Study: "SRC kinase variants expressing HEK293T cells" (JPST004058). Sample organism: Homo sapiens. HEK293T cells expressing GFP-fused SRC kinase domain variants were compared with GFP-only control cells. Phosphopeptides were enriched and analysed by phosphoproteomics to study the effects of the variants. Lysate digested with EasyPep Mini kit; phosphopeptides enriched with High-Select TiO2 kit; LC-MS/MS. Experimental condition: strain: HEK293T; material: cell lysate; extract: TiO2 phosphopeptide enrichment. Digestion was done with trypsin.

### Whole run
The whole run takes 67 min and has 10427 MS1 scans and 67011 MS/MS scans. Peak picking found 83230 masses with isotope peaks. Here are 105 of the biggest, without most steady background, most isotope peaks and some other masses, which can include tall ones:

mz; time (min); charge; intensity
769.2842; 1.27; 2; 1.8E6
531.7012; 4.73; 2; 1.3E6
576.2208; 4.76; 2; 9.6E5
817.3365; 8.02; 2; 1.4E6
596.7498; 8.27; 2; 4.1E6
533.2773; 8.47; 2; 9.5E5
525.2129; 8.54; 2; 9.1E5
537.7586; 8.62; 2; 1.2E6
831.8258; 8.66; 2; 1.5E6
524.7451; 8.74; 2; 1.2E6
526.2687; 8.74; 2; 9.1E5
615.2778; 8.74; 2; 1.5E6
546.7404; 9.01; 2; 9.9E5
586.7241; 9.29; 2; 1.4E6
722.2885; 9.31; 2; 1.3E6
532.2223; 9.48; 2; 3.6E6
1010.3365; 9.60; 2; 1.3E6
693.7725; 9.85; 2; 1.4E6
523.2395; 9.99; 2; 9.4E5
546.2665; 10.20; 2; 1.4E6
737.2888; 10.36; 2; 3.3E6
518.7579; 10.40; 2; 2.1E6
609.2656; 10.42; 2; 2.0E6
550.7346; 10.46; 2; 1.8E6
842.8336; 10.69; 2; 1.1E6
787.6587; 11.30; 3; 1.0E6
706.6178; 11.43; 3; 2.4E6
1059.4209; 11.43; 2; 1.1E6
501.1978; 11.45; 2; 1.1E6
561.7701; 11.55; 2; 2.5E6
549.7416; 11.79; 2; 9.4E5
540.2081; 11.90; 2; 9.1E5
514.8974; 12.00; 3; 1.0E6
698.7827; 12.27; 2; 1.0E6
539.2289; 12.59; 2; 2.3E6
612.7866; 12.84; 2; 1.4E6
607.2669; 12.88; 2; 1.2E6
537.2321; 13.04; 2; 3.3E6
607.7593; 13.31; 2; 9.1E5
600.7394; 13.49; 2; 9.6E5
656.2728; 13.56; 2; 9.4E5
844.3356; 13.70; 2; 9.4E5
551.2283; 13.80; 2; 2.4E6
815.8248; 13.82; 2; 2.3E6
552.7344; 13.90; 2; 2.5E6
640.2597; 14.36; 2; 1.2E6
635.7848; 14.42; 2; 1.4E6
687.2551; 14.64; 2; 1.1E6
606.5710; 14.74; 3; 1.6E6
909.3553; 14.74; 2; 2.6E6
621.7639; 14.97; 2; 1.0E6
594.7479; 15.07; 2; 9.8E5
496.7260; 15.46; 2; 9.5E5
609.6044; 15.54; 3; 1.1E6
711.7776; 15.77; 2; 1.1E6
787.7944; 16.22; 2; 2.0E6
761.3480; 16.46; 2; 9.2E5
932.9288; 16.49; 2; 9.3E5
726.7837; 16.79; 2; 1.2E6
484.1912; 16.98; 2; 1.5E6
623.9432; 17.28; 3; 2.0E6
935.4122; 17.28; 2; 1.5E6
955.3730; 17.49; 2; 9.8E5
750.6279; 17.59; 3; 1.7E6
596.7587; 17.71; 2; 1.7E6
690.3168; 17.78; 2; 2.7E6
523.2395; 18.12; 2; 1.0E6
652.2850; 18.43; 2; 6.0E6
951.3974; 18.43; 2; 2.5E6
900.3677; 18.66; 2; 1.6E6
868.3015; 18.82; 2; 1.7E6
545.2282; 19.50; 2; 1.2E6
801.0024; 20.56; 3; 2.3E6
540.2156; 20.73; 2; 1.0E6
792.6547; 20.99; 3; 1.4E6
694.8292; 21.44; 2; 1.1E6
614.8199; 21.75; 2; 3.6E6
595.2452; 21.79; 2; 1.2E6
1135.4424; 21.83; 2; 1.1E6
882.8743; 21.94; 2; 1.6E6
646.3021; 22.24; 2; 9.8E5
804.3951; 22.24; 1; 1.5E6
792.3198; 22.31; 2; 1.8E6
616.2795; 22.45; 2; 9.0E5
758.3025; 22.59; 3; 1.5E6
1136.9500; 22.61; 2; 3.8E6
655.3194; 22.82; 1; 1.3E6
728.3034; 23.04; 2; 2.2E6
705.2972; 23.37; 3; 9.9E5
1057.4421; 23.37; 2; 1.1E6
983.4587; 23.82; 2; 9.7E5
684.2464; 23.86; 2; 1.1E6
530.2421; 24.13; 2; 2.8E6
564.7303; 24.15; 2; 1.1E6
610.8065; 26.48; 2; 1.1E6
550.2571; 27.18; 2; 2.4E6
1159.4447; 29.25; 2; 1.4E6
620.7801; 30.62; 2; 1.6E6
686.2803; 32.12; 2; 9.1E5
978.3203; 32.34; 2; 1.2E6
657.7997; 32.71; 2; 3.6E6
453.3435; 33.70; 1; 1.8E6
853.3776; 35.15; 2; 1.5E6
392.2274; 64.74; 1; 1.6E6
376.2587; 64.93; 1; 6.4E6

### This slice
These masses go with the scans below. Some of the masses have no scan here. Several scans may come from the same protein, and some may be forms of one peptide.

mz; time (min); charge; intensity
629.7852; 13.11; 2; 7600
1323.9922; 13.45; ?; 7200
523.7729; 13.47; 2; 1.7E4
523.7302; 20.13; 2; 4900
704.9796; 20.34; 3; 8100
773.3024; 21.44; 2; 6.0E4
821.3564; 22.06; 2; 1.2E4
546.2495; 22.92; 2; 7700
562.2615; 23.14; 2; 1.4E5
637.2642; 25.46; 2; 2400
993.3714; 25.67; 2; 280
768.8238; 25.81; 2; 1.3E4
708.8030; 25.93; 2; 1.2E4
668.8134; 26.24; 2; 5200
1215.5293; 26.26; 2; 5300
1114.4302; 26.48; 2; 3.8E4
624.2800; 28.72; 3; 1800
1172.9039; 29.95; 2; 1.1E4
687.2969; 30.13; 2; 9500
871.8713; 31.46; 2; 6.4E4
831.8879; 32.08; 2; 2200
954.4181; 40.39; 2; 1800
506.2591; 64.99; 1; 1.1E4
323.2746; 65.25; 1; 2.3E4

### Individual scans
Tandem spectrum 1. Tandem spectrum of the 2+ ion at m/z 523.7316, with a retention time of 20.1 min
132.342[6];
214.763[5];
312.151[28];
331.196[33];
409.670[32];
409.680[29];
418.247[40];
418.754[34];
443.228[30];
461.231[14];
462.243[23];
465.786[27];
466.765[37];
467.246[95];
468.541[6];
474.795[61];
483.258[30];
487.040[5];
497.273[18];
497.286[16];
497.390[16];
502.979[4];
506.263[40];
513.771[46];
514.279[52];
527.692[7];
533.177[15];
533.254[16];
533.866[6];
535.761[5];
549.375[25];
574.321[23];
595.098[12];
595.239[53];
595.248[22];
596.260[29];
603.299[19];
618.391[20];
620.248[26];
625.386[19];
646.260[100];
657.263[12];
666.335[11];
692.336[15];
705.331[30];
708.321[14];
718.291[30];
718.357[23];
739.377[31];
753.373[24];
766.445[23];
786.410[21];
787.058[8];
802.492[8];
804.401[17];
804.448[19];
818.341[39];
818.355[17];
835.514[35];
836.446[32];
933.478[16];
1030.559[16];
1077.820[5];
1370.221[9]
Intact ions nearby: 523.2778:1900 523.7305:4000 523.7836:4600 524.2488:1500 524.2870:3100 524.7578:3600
Candidates, best first:
- EVTAIY[Phospho]DR [0.90]
Protein: Pre-mRNA-processing factor 39 (PRPF39, Q86UA1)
Fragment matches: 533.177 [y(3)+ +Y[Phospho]DR], 646.260 [y(4)+ +I], 818.341 [y(6)+ +TA], 409.680 [y(6)++], 514.279 [b(5)+], 312.151 [b(3)-H2O+]

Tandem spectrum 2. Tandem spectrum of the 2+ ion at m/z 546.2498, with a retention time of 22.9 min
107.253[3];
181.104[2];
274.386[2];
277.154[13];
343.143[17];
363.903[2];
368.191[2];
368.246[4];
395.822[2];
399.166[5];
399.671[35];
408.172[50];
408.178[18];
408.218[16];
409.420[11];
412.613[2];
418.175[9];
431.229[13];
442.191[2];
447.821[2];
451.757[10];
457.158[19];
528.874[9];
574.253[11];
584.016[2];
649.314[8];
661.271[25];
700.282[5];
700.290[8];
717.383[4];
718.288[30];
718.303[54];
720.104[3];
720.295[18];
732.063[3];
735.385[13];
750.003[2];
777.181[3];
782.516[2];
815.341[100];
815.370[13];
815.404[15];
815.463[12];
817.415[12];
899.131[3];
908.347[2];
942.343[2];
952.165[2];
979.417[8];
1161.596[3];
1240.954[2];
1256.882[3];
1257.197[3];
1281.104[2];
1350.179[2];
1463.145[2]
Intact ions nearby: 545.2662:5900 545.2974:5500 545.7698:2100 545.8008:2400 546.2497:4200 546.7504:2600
Candidates, best first:
- LYPGSVY[Phospho]GR [0.90]
Protein: Structural maintenance of chromosomes protein 1A (SMC1A, Q14683)
Fragment matches: 661.271 [y(5)+], 718.288 [y(6)+ +G], 815.341 [y(7)+ +P], 408.178 [y(7)++], 277.154 [b(2)+ +LY], 431.229 [b(4)+ +PG], 457.158 [y(3)-H2O+], 700.282 [y(6)-H2O+], 399.166 [y(7)-H2O++]

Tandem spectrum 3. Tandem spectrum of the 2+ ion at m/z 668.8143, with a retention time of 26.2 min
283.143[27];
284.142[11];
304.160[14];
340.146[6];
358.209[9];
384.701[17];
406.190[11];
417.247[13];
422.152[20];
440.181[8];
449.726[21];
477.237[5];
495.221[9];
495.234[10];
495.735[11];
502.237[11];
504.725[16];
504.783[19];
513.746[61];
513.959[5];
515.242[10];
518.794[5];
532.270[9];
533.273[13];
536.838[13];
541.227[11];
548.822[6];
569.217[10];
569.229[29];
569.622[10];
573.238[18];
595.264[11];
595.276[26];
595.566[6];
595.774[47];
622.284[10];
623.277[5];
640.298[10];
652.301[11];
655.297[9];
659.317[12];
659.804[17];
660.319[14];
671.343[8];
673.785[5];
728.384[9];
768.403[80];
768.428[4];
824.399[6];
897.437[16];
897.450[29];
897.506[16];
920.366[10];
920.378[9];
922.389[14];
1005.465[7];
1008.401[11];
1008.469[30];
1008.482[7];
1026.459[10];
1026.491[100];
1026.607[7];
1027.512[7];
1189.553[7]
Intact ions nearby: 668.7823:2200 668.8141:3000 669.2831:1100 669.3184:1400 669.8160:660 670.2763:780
Candidates, best first:
- FYEEVHDLER [0.99]
Protein: Nucleosome assembly protein 1-like 4 (NAP1L4, Q99733) (or a close relative)
Fragment matches: 304.160 [y(2)+ +ER], 417.247 [y(3)+ +L], 532.270 [y(4)+ +D], 768.403 [y(6)+ +VH], 384.701 [y(6)++], 897.437 [y(7)+ +E], 1026.491 [y(8)+ +E], 513.746 [y(8)++], 1189.553 [y(9)+ +Y], 595.276 [y(9)++], 440.181 [b(3)+ +FYE], 569.229 [b(4)+ +E], 920.378 [b(7)+ +VHD], 515.242 [y(4)-NH3+], 652.301 [y(5)-NH3+], 1008.469 [y(8)-H2O+], 283.143 [a(2)+], 541.227 [a(4)+], 659.804 [precursor-H2O++], 422.152 [int(YEE)], 495.221 [int(EEVH)]

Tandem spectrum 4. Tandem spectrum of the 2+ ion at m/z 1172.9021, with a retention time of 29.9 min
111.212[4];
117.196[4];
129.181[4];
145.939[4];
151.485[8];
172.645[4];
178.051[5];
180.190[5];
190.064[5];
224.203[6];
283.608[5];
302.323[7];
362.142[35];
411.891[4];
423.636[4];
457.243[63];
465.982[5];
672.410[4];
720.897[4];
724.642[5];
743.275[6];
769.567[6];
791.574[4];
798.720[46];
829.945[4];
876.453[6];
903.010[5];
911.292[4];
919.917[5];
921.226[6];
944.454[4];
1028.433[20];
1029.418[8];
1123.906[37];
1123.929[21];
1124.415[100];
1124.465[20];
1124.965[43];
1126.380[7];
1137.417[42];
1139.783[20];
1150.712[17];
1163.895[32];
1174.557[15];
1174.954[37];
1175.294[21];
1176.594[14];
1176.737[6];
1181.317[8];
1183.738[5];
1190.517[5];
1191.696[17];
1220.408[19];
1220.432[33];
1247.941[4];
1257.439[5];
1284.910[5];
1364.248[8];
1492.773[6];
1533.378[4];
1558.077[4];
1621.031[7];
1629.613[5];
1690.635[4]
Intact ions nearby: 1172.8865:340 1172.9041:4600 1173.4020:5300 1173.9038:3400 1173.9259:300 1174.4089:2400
Candidates, best first:
- TNREDC[Carbamidomethyl]FES[Phospho]ES[Phospho]EDEFYK [0.20]
- T[Phospho]NREDC[Carbamidomethyl]FES[Phospho]ESEDEFYK [0.15]
- T[Phospho]NREDC[Carbamidomethyl]FESES[Phospho]EDEFYK [0.15]
- T[Phospho]NREDC[Carbamidomethyl]FESESEDEFY[Phospho]K [0.05]
Protein: G-protein coupled receptor-associated sorting protein 2 (GPRASP2, Q96D09), if the peptide is right
Fragment matches under the best match: 457.243 [y(3)+ +FYK], 1126.380 [y(8)+], 1028.433 [y(8)-H3PO4+], 1123.906 [precursor-H3PO4++], 1163.895 [precursor-H2O++]

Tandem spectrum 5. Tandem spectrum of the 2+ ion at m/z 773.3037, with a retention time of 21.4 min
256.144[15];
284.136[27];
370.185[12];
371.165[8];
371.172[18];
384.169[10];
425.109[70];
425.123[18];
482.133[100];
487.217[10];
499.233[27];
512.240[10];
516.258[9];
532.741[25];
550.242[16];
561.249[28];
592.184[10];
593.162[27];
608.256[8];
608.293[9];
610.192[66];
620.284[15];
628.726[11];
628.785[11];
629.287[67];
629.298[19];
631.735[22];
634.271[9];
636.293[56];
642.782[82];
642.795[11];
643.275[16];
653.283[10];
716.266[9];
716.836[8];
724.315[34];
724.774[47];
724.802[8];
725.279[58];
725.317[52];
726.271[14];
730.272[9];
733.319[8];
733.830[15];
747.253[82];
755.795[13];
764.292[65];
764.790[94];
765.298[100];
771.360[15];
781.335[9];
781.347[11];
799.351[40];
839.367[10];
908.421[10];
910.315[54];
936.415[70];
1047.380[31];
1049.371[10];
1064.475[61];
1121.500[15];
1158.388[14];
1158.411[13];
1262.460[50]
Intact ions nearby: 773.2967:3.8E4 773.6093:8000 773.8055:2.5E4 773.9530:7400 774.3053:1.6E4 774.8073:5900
Candidates, best first:
- PWSQHYHQGYY[Phospho] [0.90]
- PWSQHYHQGY[Phospho]Y [0.10]
Protein: Heterogeneous nuclear ribonucleoprotein U (HNRNPU, Q00839)
Fragment matches under the best match: 425.109 [y(2)+ +YY[Phospho]], 482.133 [y(3)+ +G], 610.192 [y(4)+ +Q], 747.253 [y(5)+ +H], 910.315 [y(6)+ +Y], 1047.380 [y(7)+ +H], 1262.460 [y(9)+ +SQ], 631.735 [y(9)++], 724.774 [y(10)++ +W], 284.136 [b(2)+ +PW], 371.172 [b(3)+ +S], 499.233 [b(4)+ +Q], 636.293 [b(5)+ +H], 799.351 [b(6)+ +Y], 936.415 [b(7)+ +H], 1064.475 [b(8)+ +Q], 532.741 [b(8)++], 1121.500 [b(9)+ +G], 561.249 [b(9)++], 642.782 [b(10)++ +Y], 592.184 [y(4)-H2O+], 593.162 [y(4)-NH3+], 1158.411 [y(8)-NH3+], 716.266 [y(10)-NH3++], 781.347 [b(6)-H2O+], 634.271 [b(10)-NH3++], 256.144 [a(2)+], 608.293 [a(5)+], 771.360 [a(6)+], 908.421 [a(7)+], 724.315 [precursor-H3PO4++], 764.292 [precursor-H2O++], 764.790 [precursor-NH3++], 725.279 [y(10)++ iso1], 765.298 [precursor-NH3++ iso1]

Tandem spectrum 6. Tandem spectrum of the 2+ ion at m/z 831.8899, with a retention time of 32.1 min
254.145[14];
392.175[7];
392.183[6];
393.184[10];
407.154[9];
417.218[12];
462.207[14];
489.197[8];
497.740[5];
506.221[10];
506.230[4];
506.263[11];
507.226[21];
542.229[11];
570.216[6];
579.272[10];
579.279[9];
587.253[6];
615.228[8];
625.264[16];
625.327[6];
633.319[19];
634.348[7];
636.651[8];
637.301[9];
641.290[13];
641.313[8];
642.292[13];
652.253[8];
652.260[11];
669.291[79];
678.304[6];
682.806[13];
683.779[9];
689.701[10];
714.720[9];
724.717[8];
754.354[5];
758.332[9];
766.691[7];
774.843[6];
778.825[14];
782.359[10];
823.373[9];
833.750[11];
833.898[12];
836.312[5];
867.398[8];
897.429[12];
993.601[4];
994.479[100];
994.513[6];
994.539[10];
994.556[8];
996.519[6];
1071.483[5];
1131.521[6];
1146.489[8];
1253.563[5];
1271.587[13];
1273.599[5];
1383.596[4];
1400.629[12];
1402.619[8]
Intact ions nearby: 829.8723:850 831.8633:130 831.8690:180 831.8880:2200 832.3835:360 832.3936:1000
Candidates, best first:
- VYENYPTYDLTER [0.99]
Protein: Protein DEK (DEK, P35659)
Fragment matches: 633.319 [y(5)+], 897.429 [y(7)+ +TY], 994.479 [y(8)+ +P], 497.740 [y(8)++], 579.279 [y(9)++ +Y], 1271.587 [y(10)+ +N], 1400.629 [y(11)+ +E], 782.359 [y(12)++ +Y], 392.183 [b(3)+ +VYE], 506.221 [b(4)+ +N], 669.291 [b(5)+ +Y], 867.398 [b(7)+ +PT], 1253.563 [y(10)-H2O+], 1383.596 [y(11)-NH3+], 489.197 [b(4)-NH3+], 652.260 [b(5)-NH3+], 641.290 [a(5)+], 823.373 [precursor-NH3++], 407.154 [int(YEN)], 570.216 [int(YENY)]

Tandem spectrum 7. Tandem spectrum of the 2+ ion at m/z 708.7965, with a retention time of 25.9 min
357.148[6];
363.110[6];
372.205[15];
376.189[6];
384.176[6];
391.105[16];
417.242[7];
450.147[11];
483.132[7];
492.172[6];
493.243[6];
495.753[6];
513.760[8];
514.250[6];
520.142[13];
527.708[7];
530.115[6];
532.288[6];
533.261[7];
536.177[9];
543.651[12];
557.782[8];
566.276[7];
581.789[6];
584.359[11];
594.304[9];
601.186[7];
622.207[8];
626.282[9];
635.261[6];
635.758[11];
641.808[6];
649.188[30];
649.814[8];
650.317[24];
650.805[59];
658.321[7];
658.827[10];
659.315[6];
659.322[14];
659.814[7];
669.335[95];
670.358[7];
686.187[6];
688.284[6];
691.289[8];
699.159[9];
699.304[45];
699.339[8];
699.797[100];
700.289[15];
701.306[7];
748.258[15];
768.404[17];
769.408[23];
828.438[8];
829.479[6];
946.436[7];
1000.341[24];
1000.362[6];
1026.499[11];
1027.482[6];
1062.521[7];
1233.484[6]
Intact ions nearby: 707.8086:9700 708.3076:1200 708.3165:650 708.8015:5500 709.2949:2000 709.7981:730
Compared with scan 3, the neutral mass is about 79.96 Da heavier. The peaks in common include that scan's y(3)+, y(6)+ and y(8)+. Moved by the same mass, divided by the ion's charge: that scan's b(3)+ to 520.142, b(4)+ to 649.188, b(7)+ to 1000.341, y(9)++ to 635.261.
Candidates, best first:
- FY[Phospho]EEVHDLER [0.99]
Protein: Nucleosome assembly protein 1-like 4 (NAP1L4, Q99733) (or a close relative)
Fragment matches: 417.242 [y(3)+ +LER], 669.335 [y(5)+ +HD], 768.404 [y(6)+ +V], 1026.499 [y(8)+ +EE], 635.261 [y(9)++ +Y[Phospho]], 391.105 [b(2)+ +FY[Phospho]], 520.142 [b(3)+ +E], 649.188 [b(4)+ +E], 748.258 [b(5)+ +V], 1000.341 [b(7)+ +HD], 376.189 [y(6)-NH3++], 363.110 [a(2)+], 659.814 [precursor-H3PO4++], 699.797 [precursor-H2O++], 700.289 [precursor-NH3++], 601.186 [int(Y[Phospho]EEV)]

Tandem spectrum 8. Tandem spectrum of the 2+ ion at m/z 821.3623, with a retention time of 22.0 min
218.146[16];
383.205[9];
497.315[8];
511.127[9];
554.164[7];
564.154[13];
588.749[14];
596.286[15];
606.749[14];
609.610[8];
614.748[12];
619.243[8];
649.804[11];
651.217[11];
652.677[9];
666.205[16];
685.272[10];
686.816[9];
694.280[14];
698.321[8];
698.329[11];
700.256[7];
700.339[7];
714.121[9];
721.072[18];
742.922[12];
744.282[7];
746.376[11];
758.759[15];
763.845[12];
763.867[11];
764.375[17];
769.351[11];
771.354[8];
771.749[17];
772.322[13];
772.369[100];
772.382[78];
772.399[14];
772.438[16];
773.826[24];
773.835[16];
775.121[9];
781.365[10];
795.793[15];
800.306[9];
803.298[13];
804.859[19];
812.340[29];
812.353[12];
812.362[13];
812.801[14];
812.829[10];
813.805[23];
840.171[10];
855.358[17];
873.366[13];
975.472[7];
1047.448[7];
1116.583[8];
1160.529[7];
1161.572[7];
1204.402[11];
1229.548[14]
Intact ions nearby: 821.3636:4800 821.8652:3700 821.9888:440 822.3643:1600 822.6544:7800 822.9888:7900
Candidates, best first:
- RPEPSSDYDLS[Phospho]PAK [0.90]
Protein: BCL-6 corepressor (BCOR, Q6W2J9)
Fragment matches: 218.146 [y(2)+ +AK], 873.366 [y(7)+], 383.205 [b(3)+ +RPE], 769.351 [b(7)+], 1047.448 [b(9)+ +YD], 1160.529 [b(10)+ +L], 497.315 [y(5)-H3PO4+], 855.358 [y(7)-H2O+], 1229.548 [b(11)-H3PO4+], 772.369 [precursor-H3PO4++], 812.353 [precursor-H2O++]

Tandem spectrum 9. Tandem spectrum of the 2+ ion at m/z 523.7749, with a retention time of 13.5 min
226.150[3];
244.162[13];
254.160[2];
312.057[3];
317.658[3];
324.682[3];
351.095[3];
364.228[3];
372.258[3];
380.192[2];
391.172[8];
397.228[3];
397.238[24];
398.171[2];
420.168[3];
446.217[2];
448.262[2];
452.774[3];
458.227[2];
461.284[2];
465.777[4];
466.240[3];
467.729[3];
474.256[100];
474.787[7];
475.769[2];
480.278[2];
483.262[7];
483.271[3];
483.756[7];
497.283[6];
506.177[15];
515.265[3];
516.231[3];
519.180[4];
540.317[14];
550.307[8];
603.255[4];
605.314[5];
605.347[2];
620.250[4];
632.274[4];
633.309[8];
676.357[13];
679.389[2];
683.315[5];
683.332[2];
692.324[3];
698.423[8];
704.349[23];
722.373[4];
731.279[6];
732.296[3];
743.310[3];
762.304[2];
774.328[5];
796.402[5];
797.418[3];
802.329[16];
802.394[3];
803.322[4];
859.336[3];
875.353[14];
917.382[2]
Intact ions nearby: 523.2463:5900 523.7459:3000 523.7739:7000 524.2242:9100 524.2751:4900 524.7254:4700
Candidates, best first:
- IHLGSS[Phospho]PKK [0.70]
- IHLGS[Phospho]SPKK [0.20]
Protein: Kinetochore-associated protein DSN1 homolog (DSN1, Q9H410)
Fragment matches under the best match: 372.258 [y(3)+ +PKK], 683.315 [y(6)+ +GSS[Phospho]], 796.402 [y(7)+ +L], 364.228 [b(3)+ +IHL], 698.423 [y(7)-H3PO4+], 458.227 [y(8)-H2O++], 474.787 [precursor-H3PO4++], 515.265 [precursor-NH3++]

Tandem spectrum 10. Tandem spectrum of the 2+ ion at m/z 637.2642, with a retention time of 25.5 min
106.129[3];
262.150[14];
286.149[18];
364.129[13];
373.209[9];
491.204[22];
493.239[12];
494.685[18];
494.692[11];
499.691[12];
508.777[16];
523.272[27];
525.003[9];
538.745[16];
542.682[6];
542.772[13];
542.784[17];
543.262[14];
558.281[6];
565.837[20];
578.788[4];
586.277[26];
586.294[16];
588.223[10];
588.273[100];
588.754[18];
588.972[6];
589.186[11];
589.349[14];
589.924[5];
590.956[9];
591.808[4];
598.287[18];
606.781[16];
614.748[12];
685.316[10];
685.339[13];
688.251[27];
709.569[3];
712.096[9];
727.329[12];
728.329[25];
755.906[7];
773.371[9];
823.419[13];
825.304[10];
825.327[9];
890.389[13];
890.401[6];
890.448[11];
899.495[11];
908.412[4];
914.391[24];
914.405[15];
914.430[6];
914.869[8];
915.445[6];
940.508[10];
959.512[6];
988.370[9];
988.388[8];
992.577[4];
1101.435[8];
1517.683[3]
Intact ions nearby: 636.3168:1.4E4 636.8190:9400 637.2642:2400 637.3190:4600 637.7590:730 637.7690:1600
Candidates, best first:
- VWYHVC[Carbamidomethyl]S[Phospho]SR [0.90]
- VWYHVC[Carbamidomethyl]SS[Phospho]R [0.05]
Protein: ATP-dependent RNA helicase DDX1 (DDX1, Q92499)
Fragment matches under the best match: 262.150 [y(2)+ +SR], 589.186 [y(4)+ +C[Carbamidomethyl]S[Phospho]], 688.251 [y(5)+ +V], 825.304 [y(6)+ +H], 988.370 [y(7)+ +Y], 494.692 [y(7)++], 586.277 [b(4)+], 685.339 [b(5)+ +V], 491.204 [y(4)-H3PO4+], 727.329 [y(6)-H3PO4+], 890.389 [y(7)-H3PO4+], 538.745 [y(8)-H3PO4++], 914.391 [b(7)-H3PO4+], 558.281 [a(4)+], 588.273 [precursor-H3PO4++]

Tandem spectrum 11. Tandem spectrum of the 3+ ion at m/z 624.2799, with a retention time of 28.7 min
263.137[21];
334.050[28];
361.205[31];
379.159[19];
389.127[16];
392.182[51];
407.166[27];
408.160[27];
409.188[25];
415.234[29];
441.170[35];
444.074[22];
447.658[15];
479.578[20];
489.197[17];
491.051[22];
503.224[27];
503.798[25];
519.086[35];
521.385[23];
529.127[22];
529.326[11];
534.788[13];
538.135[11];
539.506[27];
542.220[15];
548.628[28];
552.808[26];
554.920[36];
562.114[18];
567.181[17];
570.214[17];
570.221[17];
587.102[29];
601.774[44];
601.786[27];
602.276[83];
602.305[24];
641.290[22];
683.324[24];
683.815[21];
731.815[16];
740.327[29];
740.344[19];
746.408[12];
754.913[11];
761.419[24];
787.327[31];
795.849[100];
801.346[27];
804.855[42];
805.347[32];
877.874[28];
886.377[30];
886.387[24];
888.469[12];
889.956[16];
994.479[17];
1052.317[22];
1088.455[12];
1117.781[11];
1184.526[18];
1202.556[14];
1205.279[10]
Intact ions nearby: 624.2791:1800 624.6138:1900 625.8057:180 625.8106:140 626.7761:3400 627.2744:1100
Against scan 6, the neutral mass is about 208.05 Da heavier. Recurring here: scan 6's b(3)+. Shifted by that mass, divided by the ion's charge: that scan's y(8)+ to 1202.556 (y(9)+ here), y(8)++ to 601.774 (y(9)++ here), y(12)++ to 886.387 (y(13)++ here).
Candidates, best first:
- VYENYPTY[Phospho]DLTERK [0.90]
Protein: Protein DEK (DEK, P35659)
Fragment matches: 761.419 [y(6)+], 1202.556 [y(9)+ +PTY[Phospho]], 601.774 [y(9)++], 740.327 [y(11)++ +NY], 804.855 [y(12)++ +E], 886.387 [y(13)++ +Y], 263.137 [b(2)+ +VY], 392.182 [b(3)+ +E], 415.234 [y(3)-NH3+], 1088.455 [y(8)-NH3+], 1184.526 [y(9)-H2O+], 731.815 [y(11)-NH3++], 795.849 [y(12)-H2O++], 877.874 [y(13)-NH3++], 489.197 [b(4)-NH3+], 570.221 [int(YENY)]

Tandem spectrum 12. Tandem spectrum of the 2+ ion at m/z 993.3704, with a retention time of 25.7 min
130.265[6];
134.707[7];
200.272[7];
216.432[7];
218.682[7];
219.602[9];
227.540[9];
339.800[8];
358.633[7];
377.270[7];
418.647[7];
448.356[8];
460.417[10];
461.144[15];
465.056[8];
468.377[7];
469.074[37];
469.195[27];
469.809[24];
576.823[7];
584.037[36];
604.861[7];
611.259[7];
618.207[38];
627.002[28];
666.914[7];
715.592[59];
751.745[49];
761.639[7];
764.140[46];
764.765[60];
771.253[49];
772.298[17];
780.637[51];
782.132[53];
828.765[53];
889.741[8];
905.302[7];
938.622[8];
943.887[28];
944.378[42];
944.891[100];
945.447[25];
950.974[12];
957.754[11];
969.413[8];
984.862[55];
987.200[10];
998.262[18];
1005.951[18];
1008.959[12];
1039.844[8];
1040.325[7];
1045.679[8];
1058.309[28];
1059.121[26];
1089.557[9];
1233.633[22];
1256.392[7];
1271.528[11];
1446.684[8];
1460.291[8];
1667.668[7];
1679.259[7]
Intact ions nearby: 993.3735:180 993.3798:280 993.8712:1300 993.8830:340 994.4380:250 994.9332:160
Candidates, best first: not identified

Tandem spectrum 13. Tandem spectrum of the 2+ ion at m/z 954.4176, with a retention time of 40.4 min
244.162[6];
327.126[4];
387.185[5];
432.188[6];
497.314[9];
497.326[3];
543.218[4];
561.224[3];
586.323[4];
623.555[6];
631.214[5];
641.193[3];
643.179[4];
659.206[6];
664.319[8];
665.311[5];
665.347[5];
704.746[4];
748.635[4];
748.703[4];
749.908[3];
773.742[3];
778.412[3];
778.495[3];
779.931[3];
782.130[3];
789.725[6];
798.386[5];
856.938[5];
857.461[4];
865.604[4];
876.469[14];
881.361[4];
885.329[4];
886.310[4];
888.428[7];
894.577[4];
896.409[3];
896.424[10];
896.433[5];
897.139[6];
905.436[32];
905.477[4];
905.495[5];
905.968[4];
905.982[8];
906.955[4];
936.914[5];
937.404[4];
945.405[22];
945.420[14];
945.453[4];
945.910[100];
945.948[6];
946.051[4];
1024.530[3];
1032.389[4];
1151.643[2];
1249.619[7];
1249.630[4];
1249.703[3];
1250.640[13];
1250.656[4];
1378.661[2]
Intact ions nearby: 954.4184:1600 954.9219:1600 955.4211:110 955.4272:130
Candidates, best first:
- QS[Phospho]SFEPEFVIS[Phospho]PRPK [0.50]
- QSS[Phospho]FEPEFVIS[Phospho]PRPK [0.45]
Protein: RecQ-mediated genome instability protein 1 (RMI1, Q9H9A7)
Fragment matches under the best match: 244.162 [y(2)+ +PK], 497.314 [y(4)+ +PR], 664.319 [y(5)+ +S[Phospho]], 876.469 [y(7)+ +VI], 1249.630 [y(10)+ +PEF], 1378.661 [y(11)+ +E], 659.206 [b(5)+], 1032.389 [b(8)+ +PEF], 881.361 [b(14)++], 778.495 [y(7)-H3PO4+], 1151.643 [y(10)-H3PO4+], 798.386 [y(13)-NH3++], 432.188 [b(4)-H3PO4+], 561.224 [b(5)-H3PO4+], 641.193 [b(5)-H2O+], 631.214 [a(5)+], 905.436 [precursor-H3PO4++], 945.420 [precursor-H2O++], 945.910 [precursor-NH3++], 586.323 [int(PEFVI)]

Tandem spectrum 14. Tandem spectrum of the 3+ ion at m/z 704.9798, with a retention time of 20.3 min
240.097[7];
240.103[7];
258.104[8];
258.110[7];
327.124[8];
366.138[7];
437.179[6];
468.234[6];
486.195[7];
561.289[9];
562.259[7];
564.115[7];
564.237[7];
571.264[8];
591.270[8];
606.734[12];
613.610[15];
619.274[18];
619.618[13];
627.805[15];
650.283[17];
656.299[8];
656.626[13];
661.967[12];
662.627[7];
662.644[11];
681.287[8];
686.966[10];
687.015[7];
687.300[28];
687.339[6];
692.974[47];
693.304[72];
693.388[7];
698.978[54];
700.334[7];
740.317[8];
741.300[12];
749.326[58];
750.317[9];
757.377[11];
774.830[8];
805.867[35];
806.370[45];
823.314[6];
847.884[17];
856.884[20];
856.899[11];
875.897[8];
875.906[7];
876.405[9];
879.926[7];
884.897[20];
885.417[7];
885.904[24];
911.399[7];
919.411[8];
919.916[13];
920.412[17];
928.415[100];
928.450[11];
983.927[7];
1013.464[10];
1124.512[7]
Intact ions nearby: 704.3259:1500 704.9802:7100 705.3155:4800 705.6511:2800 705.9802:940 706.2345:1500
Candidates, best first:
- EQSGTIY[Phospho]LQHADEEREK [0.99]
Protein: Nuclear pore glycoprotein p62 (NUP62, P37198)
Fragment matches: 561.289 [y(4)+], 876.405 [y(7)+ +ADE], 1013.464 [y(8)+ +H], 571.264 [y(9)++ +Q], 627.805 [y(10)++ +L], 749.326 [y(11)++ +Y[Phospho]], 805.867 [y(12)++ +I], 884.897 [y(14)++ +GT], 928.415 [y(15)++ +S], 661.967 [y(16)+++ +Q], 258.110 [b(2)+ +EQ], 619.274 [b(10)++], 983.927 [b(16)++], 1124.512 [y(9)-NH3+], 562.259 [y(9)-H2O++], 740.317 [y(11)-H2O++], 847.884 [y(13)-NH3++], 875.897 [y(14)-H2O++], 919.411 [y(15)-H2O++], 919.916 [y(15)-NH3++], 240.097 [b(2)-H2O+], 327.124 [b(3)-H2O+], 698.978 [precursor-H2O+++], 806.370 [y(12)++ iso1], 920.412 [y(15)-NH3++ iso1]

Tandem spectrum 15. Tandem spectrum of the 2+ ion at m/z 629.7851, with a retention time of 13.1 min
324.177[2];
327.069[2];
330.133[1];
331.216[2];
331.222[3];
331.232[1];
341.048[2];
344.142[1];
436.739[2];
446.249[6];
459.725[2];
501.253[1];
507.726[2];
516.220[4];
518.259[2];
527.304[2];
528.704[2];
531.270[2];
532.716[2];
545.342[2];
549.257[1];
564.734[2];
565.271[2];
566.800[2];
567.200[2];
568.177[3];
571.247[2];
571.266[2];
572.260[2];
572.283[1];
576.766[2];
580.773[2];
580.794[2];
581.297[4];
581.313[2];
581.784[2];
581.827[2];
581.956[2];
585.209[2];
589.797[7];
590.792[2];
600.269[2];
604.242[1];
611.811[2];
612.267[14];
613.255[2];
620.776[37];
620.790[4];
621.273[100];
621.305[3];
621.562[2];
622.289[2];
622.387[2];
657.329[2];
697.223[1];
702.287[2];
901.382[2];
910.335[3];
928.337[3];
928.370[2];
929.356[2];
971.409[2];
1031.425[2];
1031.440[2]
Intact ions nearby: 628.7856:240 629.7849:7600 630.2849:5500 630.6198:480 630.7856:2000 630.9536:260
Candidates, best first:
- QVNY[Phospho]EVDRR [0.95]
Protein: Acetyl-CoA carboxylase 1 (ACACA, Q13085)
Fragment matches: 331.222 [y(2)+ +RR], 446.249 [y(3)+ +D], 1031.425 [y(7)+], 516.220 [y(7)++], 585.209 [b(4)+], 928.337 [b(7)+ +EVD], 527.304 [y(4)-H2O+], 657.329 [y(5)-NH3+], 567.200 [b(4)-H2O+], 568.177 [b(4)-NH3+], 697.223 [b(5)-NH3+], 910.335 [b(7)-H2O+], 580.794 [precursor-H3PO4++], 620.776 [precursor-H2O++], 621.273 [precursor-NH3++]

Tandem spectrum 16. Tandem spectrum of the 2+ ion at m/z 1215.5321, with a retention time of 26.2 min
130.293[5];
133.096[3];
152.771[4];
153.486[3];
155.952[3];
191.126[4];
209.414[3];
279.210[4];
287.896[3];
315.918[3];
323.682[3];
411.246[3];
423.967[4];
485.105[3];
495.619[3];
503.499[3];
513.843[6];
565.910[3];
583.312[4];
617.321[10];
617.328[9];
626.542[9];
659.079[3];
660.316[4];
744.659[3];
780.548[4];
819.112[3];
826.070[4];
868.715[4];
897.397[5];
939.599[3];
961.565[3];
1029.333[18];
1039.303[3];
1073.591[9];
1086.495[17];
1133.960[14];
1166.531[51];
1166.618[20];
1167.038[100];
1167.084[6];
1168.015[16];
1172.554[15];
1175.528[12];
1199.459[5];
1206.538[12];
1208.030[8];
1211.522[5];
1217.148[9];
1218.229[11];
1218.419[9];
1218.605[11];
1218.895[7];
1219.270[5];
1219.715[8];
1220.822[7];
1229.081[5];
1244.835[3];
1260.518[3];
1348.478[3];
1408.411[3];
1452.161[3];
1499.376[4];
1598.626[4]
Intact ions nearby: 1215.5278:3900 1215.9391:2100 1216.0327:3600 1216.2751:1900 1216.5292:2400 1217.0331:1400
Candidates, best first:
- MEEESQS[Phospho]QGRDLTLEENQVK [0.35]
- MEEES[Phospho]QSQGRDLTLEENQVK [0.15]
- MEEESQSQGRDLT[Phospho]LEENQVK [0.05]
Protein: Structural maintenance of chromosomes protein 1A (SMC1A, Q14683), if the peptide is right
Fragment matches under the best match: 617.328 [y(5)+], 1073.591 [y(9)+], 1029.333 [b(8)+], 1133.960 [b(19)-NH3++], 1166.531 [precursor-H3PO4++], 1206.538 [precursor-H2O++], 1167.038 [precursor-H3PO4++ iso1]

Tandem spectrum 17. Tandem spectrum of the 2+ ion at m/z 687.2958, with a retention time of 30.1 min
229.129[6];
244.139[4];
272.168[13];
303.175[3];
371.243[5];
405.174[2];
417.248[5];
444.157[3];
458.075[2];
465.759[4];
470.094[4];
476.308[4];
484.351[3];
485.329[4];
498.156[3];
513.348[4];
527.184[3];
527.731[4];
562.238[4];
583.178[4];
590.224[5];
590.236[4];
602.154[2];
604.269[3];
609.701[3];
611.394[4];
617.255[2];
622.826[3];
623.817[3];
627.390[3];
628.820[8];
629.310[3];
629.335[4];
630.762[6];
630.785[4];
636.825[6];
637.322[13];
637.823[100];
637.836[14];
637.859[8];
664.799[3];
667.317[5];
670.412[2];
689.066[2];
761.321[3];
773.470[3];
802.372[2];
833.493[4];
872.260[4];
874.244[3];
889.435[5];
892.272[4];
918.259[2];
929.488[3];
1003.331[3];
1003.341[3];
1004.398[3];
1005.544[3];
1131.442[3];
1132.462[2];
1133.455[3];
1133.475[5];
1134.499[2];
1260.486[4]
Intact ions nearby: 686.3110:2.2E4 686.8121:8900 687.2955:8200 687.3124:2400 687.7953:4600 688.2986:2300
Candidates, best first:
- IEY[Phospho]DC[Carbamidomethyl]ELVPR [0.90]
Protein: Protein RCC2 (RCC2, Q9P258)
Fragment matches: 272.168 [y(2)+ +PR], 371.243 [y(3)+ +V], 1131.442 [y(8)+], 1260.486 [y(9)+ +E], 630.762 [y(9)++], 1003.341 [b(7)+], 583.178 [b(4)-H2O+], 872.260 [b(6)-H2O+]

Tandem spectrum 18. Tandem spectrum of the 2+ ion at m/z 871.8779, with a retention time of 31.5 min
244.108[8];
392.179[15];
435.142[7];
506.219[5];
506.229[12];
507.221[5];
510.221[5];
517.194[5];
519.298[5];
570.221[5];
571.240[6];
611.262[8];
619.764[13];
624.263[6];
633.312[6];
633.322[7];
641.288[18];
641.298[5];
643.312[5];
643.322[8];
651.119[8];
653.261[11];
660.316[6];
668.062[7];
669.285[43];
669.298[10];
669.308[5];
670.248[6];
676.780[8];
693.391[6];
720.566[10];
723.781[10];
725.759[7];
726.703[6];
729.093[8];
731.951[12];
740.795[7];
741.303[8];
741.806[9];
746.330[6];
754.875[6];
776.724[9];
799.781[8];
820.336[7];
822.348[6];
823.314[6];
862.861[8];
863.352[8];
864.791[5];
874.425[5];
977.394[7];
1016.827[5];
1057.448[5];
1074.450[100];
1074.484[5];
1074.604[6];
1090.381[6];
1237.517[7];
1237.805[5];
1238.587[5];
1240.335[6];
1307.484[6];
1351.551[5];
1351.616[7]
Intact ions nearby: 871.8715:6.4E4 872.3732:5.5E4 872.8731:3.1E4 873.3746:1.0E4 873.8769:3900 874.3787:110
Compared with scan 6, the neutral mass is about 79.98 Da heavier. Shared peaks include scan 6's b(3)+, b(4)+, b(5)+ and y(5)+. Shifted by that mass, divided by the ion's charge: that scan's y(7)+ to 977.394, y(8)+ to 1074.450, y(10)+ to 1351.551, y(12)++ to 822.348.
Candidates, best first:
- VYENYPTY[Phospho]DLTER [0.90]
Protein: Protein DEK (DEK, P35659)
Fragment matches: 633.322 [y(5)+], 977.394 [y(7)+ +TY[Phospho]], 1074.450 [y(8)+ +P], 1237.517 [y(9)+ +Y], 1351.551 [y(10)+ +N], 740.795 [y(11)++ +E], 822.348 [y(12)++ +Y], 392.179 [b(3)+ +VYE], 506.229 [b(4)+ +N], 669.285 [b(5)+ +Y], 641.288 [a(5)+], 862.861 [precursor-H2O++], 863.352 [precursor-NH3++], 570.221 [int(YENY)], 670.248 [int(PTY[Phospho]DL)], 741.303 [y(11)++ iso1], 741.806 [y(11)++ iso2]

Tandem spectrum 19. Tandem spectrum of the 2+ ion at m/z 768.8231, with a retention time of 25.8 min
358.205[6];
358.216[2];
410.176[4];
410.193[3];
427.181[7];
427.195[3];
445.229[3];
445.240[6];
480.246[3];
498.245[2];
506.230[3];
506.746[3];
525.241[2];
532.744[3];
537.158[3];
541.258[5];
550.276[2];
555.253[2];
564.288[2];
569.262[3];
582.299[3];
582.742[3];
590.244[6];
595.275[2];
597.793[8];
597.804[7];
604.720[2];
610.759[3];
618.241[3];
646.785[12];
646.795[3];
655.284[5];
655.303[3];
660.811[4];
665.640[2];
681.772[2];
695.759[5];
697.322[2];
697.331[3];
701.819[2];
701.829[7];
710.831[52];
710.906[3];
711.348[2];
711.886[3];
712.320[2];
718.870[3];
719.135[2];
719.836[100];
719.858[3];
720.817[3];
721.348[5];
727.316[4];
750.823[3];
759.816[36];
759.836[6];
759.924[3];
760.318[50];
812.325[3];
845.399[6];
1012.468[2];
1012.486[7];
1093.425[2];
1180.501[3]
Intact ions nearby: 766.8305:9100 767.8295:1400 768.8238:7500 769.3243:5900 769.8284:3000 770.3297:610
Candidates, best first:
- EDLS[Phospho]PAFDHSPNK [0.99]
Protein: Tyrosine-protein phosphatase non-receptor type 2 (PTPN2, P17706)
Fragment matches: 358.205 [y(3)+ +PNK], 445.240 [y(4)+ +S], 582.299 [y(5)+ +H], 697.322 [y(6)+ +D], 1012.486 [y(9)+ +PAF], 506.746 [y(9)++], 590.244 [y(10)++ +S[Phospho]], 646.785 [y(11)++ +L], 695.759 [b(12)++], 564.288 [y(5)-H2O+], 541.258 [y(10)-H3PO4++], 597.804 [y(11)-H3PO4++], 655.303 [y(12)-H3PO4++], 427.181 [b(4)-H3PO4+], 595.275 [b(6)-H3PO4+], 719.836 [precursor-H3PO4++], 759.816 [precursor-H2O++], 760.318 [precursor-NH3++], 655.284 [int(PAFDHS)]

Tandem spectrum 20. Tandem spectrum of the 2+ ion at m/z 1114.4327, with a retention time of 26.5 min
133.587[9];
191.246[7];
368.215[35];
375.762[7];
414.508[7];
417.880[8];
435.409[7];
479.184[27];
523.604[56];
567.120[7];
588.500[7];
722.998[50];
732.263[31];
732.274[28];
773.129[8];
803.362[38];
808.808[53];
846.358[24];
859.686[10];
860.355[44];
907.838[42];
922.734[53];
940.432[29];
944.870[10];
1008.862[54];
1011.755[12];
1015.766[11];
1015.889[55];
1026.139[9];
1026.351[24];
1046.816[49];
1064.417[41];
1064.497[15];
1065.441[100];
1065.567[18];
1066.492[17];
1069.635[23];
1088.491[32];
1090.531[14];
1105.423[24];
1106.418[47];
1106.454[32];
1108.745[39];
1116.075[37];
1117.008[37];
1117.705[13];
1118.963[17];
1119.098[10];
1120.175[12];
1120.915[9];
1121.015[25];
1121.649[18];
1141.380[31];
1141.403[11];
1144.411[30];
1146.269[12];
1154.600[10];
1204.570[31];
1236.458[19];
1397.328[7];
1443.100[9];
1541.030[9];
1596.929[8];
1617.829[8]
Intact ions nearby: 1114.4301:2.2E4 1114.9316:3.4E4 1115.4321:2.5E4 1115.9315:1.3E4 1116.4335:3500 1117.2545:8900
Candidates, best first:
- LEGDSDDLLEDSDSEEHS[Phospho]R [0.40]
- LEGDSDDLLEDSDS[Phospho]EEHSR [0.10]
- LEGDSDDLLEDS[Phospho]DSEEHSR [0.05]
Protein: Dual E2 ubiquitin-conjugating enzyme/E3 ubiquitin-protein ligase BIRC6 (BIRC6, Q9NR09), if the peptide is right
Fragment matches under the best match: 479.184 [y(3)+ +HS[Phospho]R], 1026.351 [y(8)+], 1141.380 [y(9)+ +D], 732.263 [b(7)+], 940.432 [b(9)-H2O+], 1065.441 [precursor-H3PO4++], 1105.423 [precursor-H2O++]

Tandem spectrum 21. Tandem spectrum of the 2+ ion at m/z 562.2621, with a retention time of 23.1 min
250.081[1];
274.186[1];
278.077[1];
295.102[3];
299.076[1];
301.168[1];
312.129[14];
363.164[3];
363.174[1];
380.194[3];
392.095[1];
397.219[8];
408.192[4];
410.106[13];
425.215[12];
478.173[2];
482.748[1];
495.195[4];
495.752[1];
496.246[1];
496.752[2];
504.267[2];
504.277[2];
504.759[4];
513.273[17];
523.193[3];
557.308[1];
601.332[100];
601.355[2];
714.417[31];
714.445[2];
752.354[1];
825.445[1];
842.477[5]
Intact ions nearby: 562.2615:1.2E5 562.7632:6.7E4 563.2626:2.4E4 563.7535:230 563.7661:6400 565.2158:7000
Candidates, best first:
- S[Phospho]NQIPTEVR [0.99]
Protein: FUN14 domain-containing protein 2 (FUNDC2, Q9BWH2)
Fragment matches: 274.186 [y(2)+ +VR], 504.277 [y(4)+ +TE], 601.332 [y(5)+ +P], 301.168 [y(5)++], 714.417 [y(6)+ +I], 842.477 [y(7)+ +Q], 410.106 [b(3)+ +S[Phospho]NQ], 523.193 [b(4)+ +I], 825.445 [y(7)-NH3+], 312.129 [b(3)-H3PO4+], 392.095 [b(3)-H2O+], 425.215 [b(4)-H3PO4+], 752.354 [b(7)-H3PO4+], 495.195 [a(4)+], 513.273 [precursor-H3PO4++]

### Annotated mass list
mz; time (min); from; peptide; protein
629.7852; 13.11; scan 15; QVNY[Phospho]EVDRR; ACACA
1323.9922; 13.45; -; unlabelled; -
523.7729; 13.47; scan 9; IHLGSS[Phospho]PKK (site uncertain); DSN1
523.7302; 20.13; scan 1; EVTAIY[Phospho]DR; PRPF39
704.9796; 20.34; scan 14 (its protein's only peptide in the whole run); EQSGTIY[Phospho]LQHADEEREK; NUP62 (rests on one peptide)
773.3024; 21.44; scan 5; PWSQHYHQGYY[Phospho] (site uncertain); HNRNPU
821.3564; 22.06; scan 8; RPEPSSDYDLS[Phospho]PAK; BCOR
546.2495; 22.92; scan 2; LYPGSVY[Phospho]GR; SMC1A
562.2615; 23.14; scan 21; S[Phospho]NQIPTEVR; FUNDC2
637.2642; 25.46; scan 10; VWYHVC[Carbamidomethyl]S[Phospho]SR (site uncertain); DDX1
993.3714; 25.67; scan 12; unlabelled; -
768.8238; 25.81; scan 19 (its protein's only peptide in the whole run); EDLS[Phospho]PAFDHSPNK; PTPN2 (rests on one peptide)
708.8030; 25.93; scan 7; FY[Phospho]EEVHDLER; NAP1L4 (or a close relative)
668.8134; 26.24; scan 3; FYEEVHDLER; NAP1L4 (or a close relative)
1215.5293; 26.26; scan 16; MEEESQS[Phospho]QGRDLTLEENQVK (only a guess); SMC1A, if the peptide is right
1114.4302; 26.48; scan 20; LEGDSDDLLEDSDSEEHS[Phospho]R (only a guess); BIRC6, if the peptide is right
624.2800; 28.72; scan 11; VYENYPTY[Phospho]DLTERK; DEK
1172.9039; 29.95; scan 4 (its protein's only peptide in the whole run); TNREDC[Carbamidomethyl]FES[Phospho]ES[Phospho]EDEFYK (only a guess); GPRASP2, if the peptide is right (rests on one peptide)
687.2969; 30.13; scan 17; IEY[Phospho]DC[Carbamidomethyl]ELVPR; RCC2
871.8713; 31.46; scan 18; VYENYPTY[Phospho]DLTER; DEK
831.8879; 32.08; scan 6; VYENYPTYDLTER; DEK
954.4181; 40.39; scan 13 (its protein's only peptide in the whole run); QS[Phospho]SFEPEFVIS[Phospho]PRPK (site uncertain); RMI1 (rests on one peptide)
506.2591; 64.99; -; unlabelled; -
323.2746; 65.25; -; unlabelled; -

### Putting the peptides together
- Scans 6, 11 and 18: 2 peptides of Protein DEK (DEK, P35659). These scans cover residues 350-363 of its 375 residues.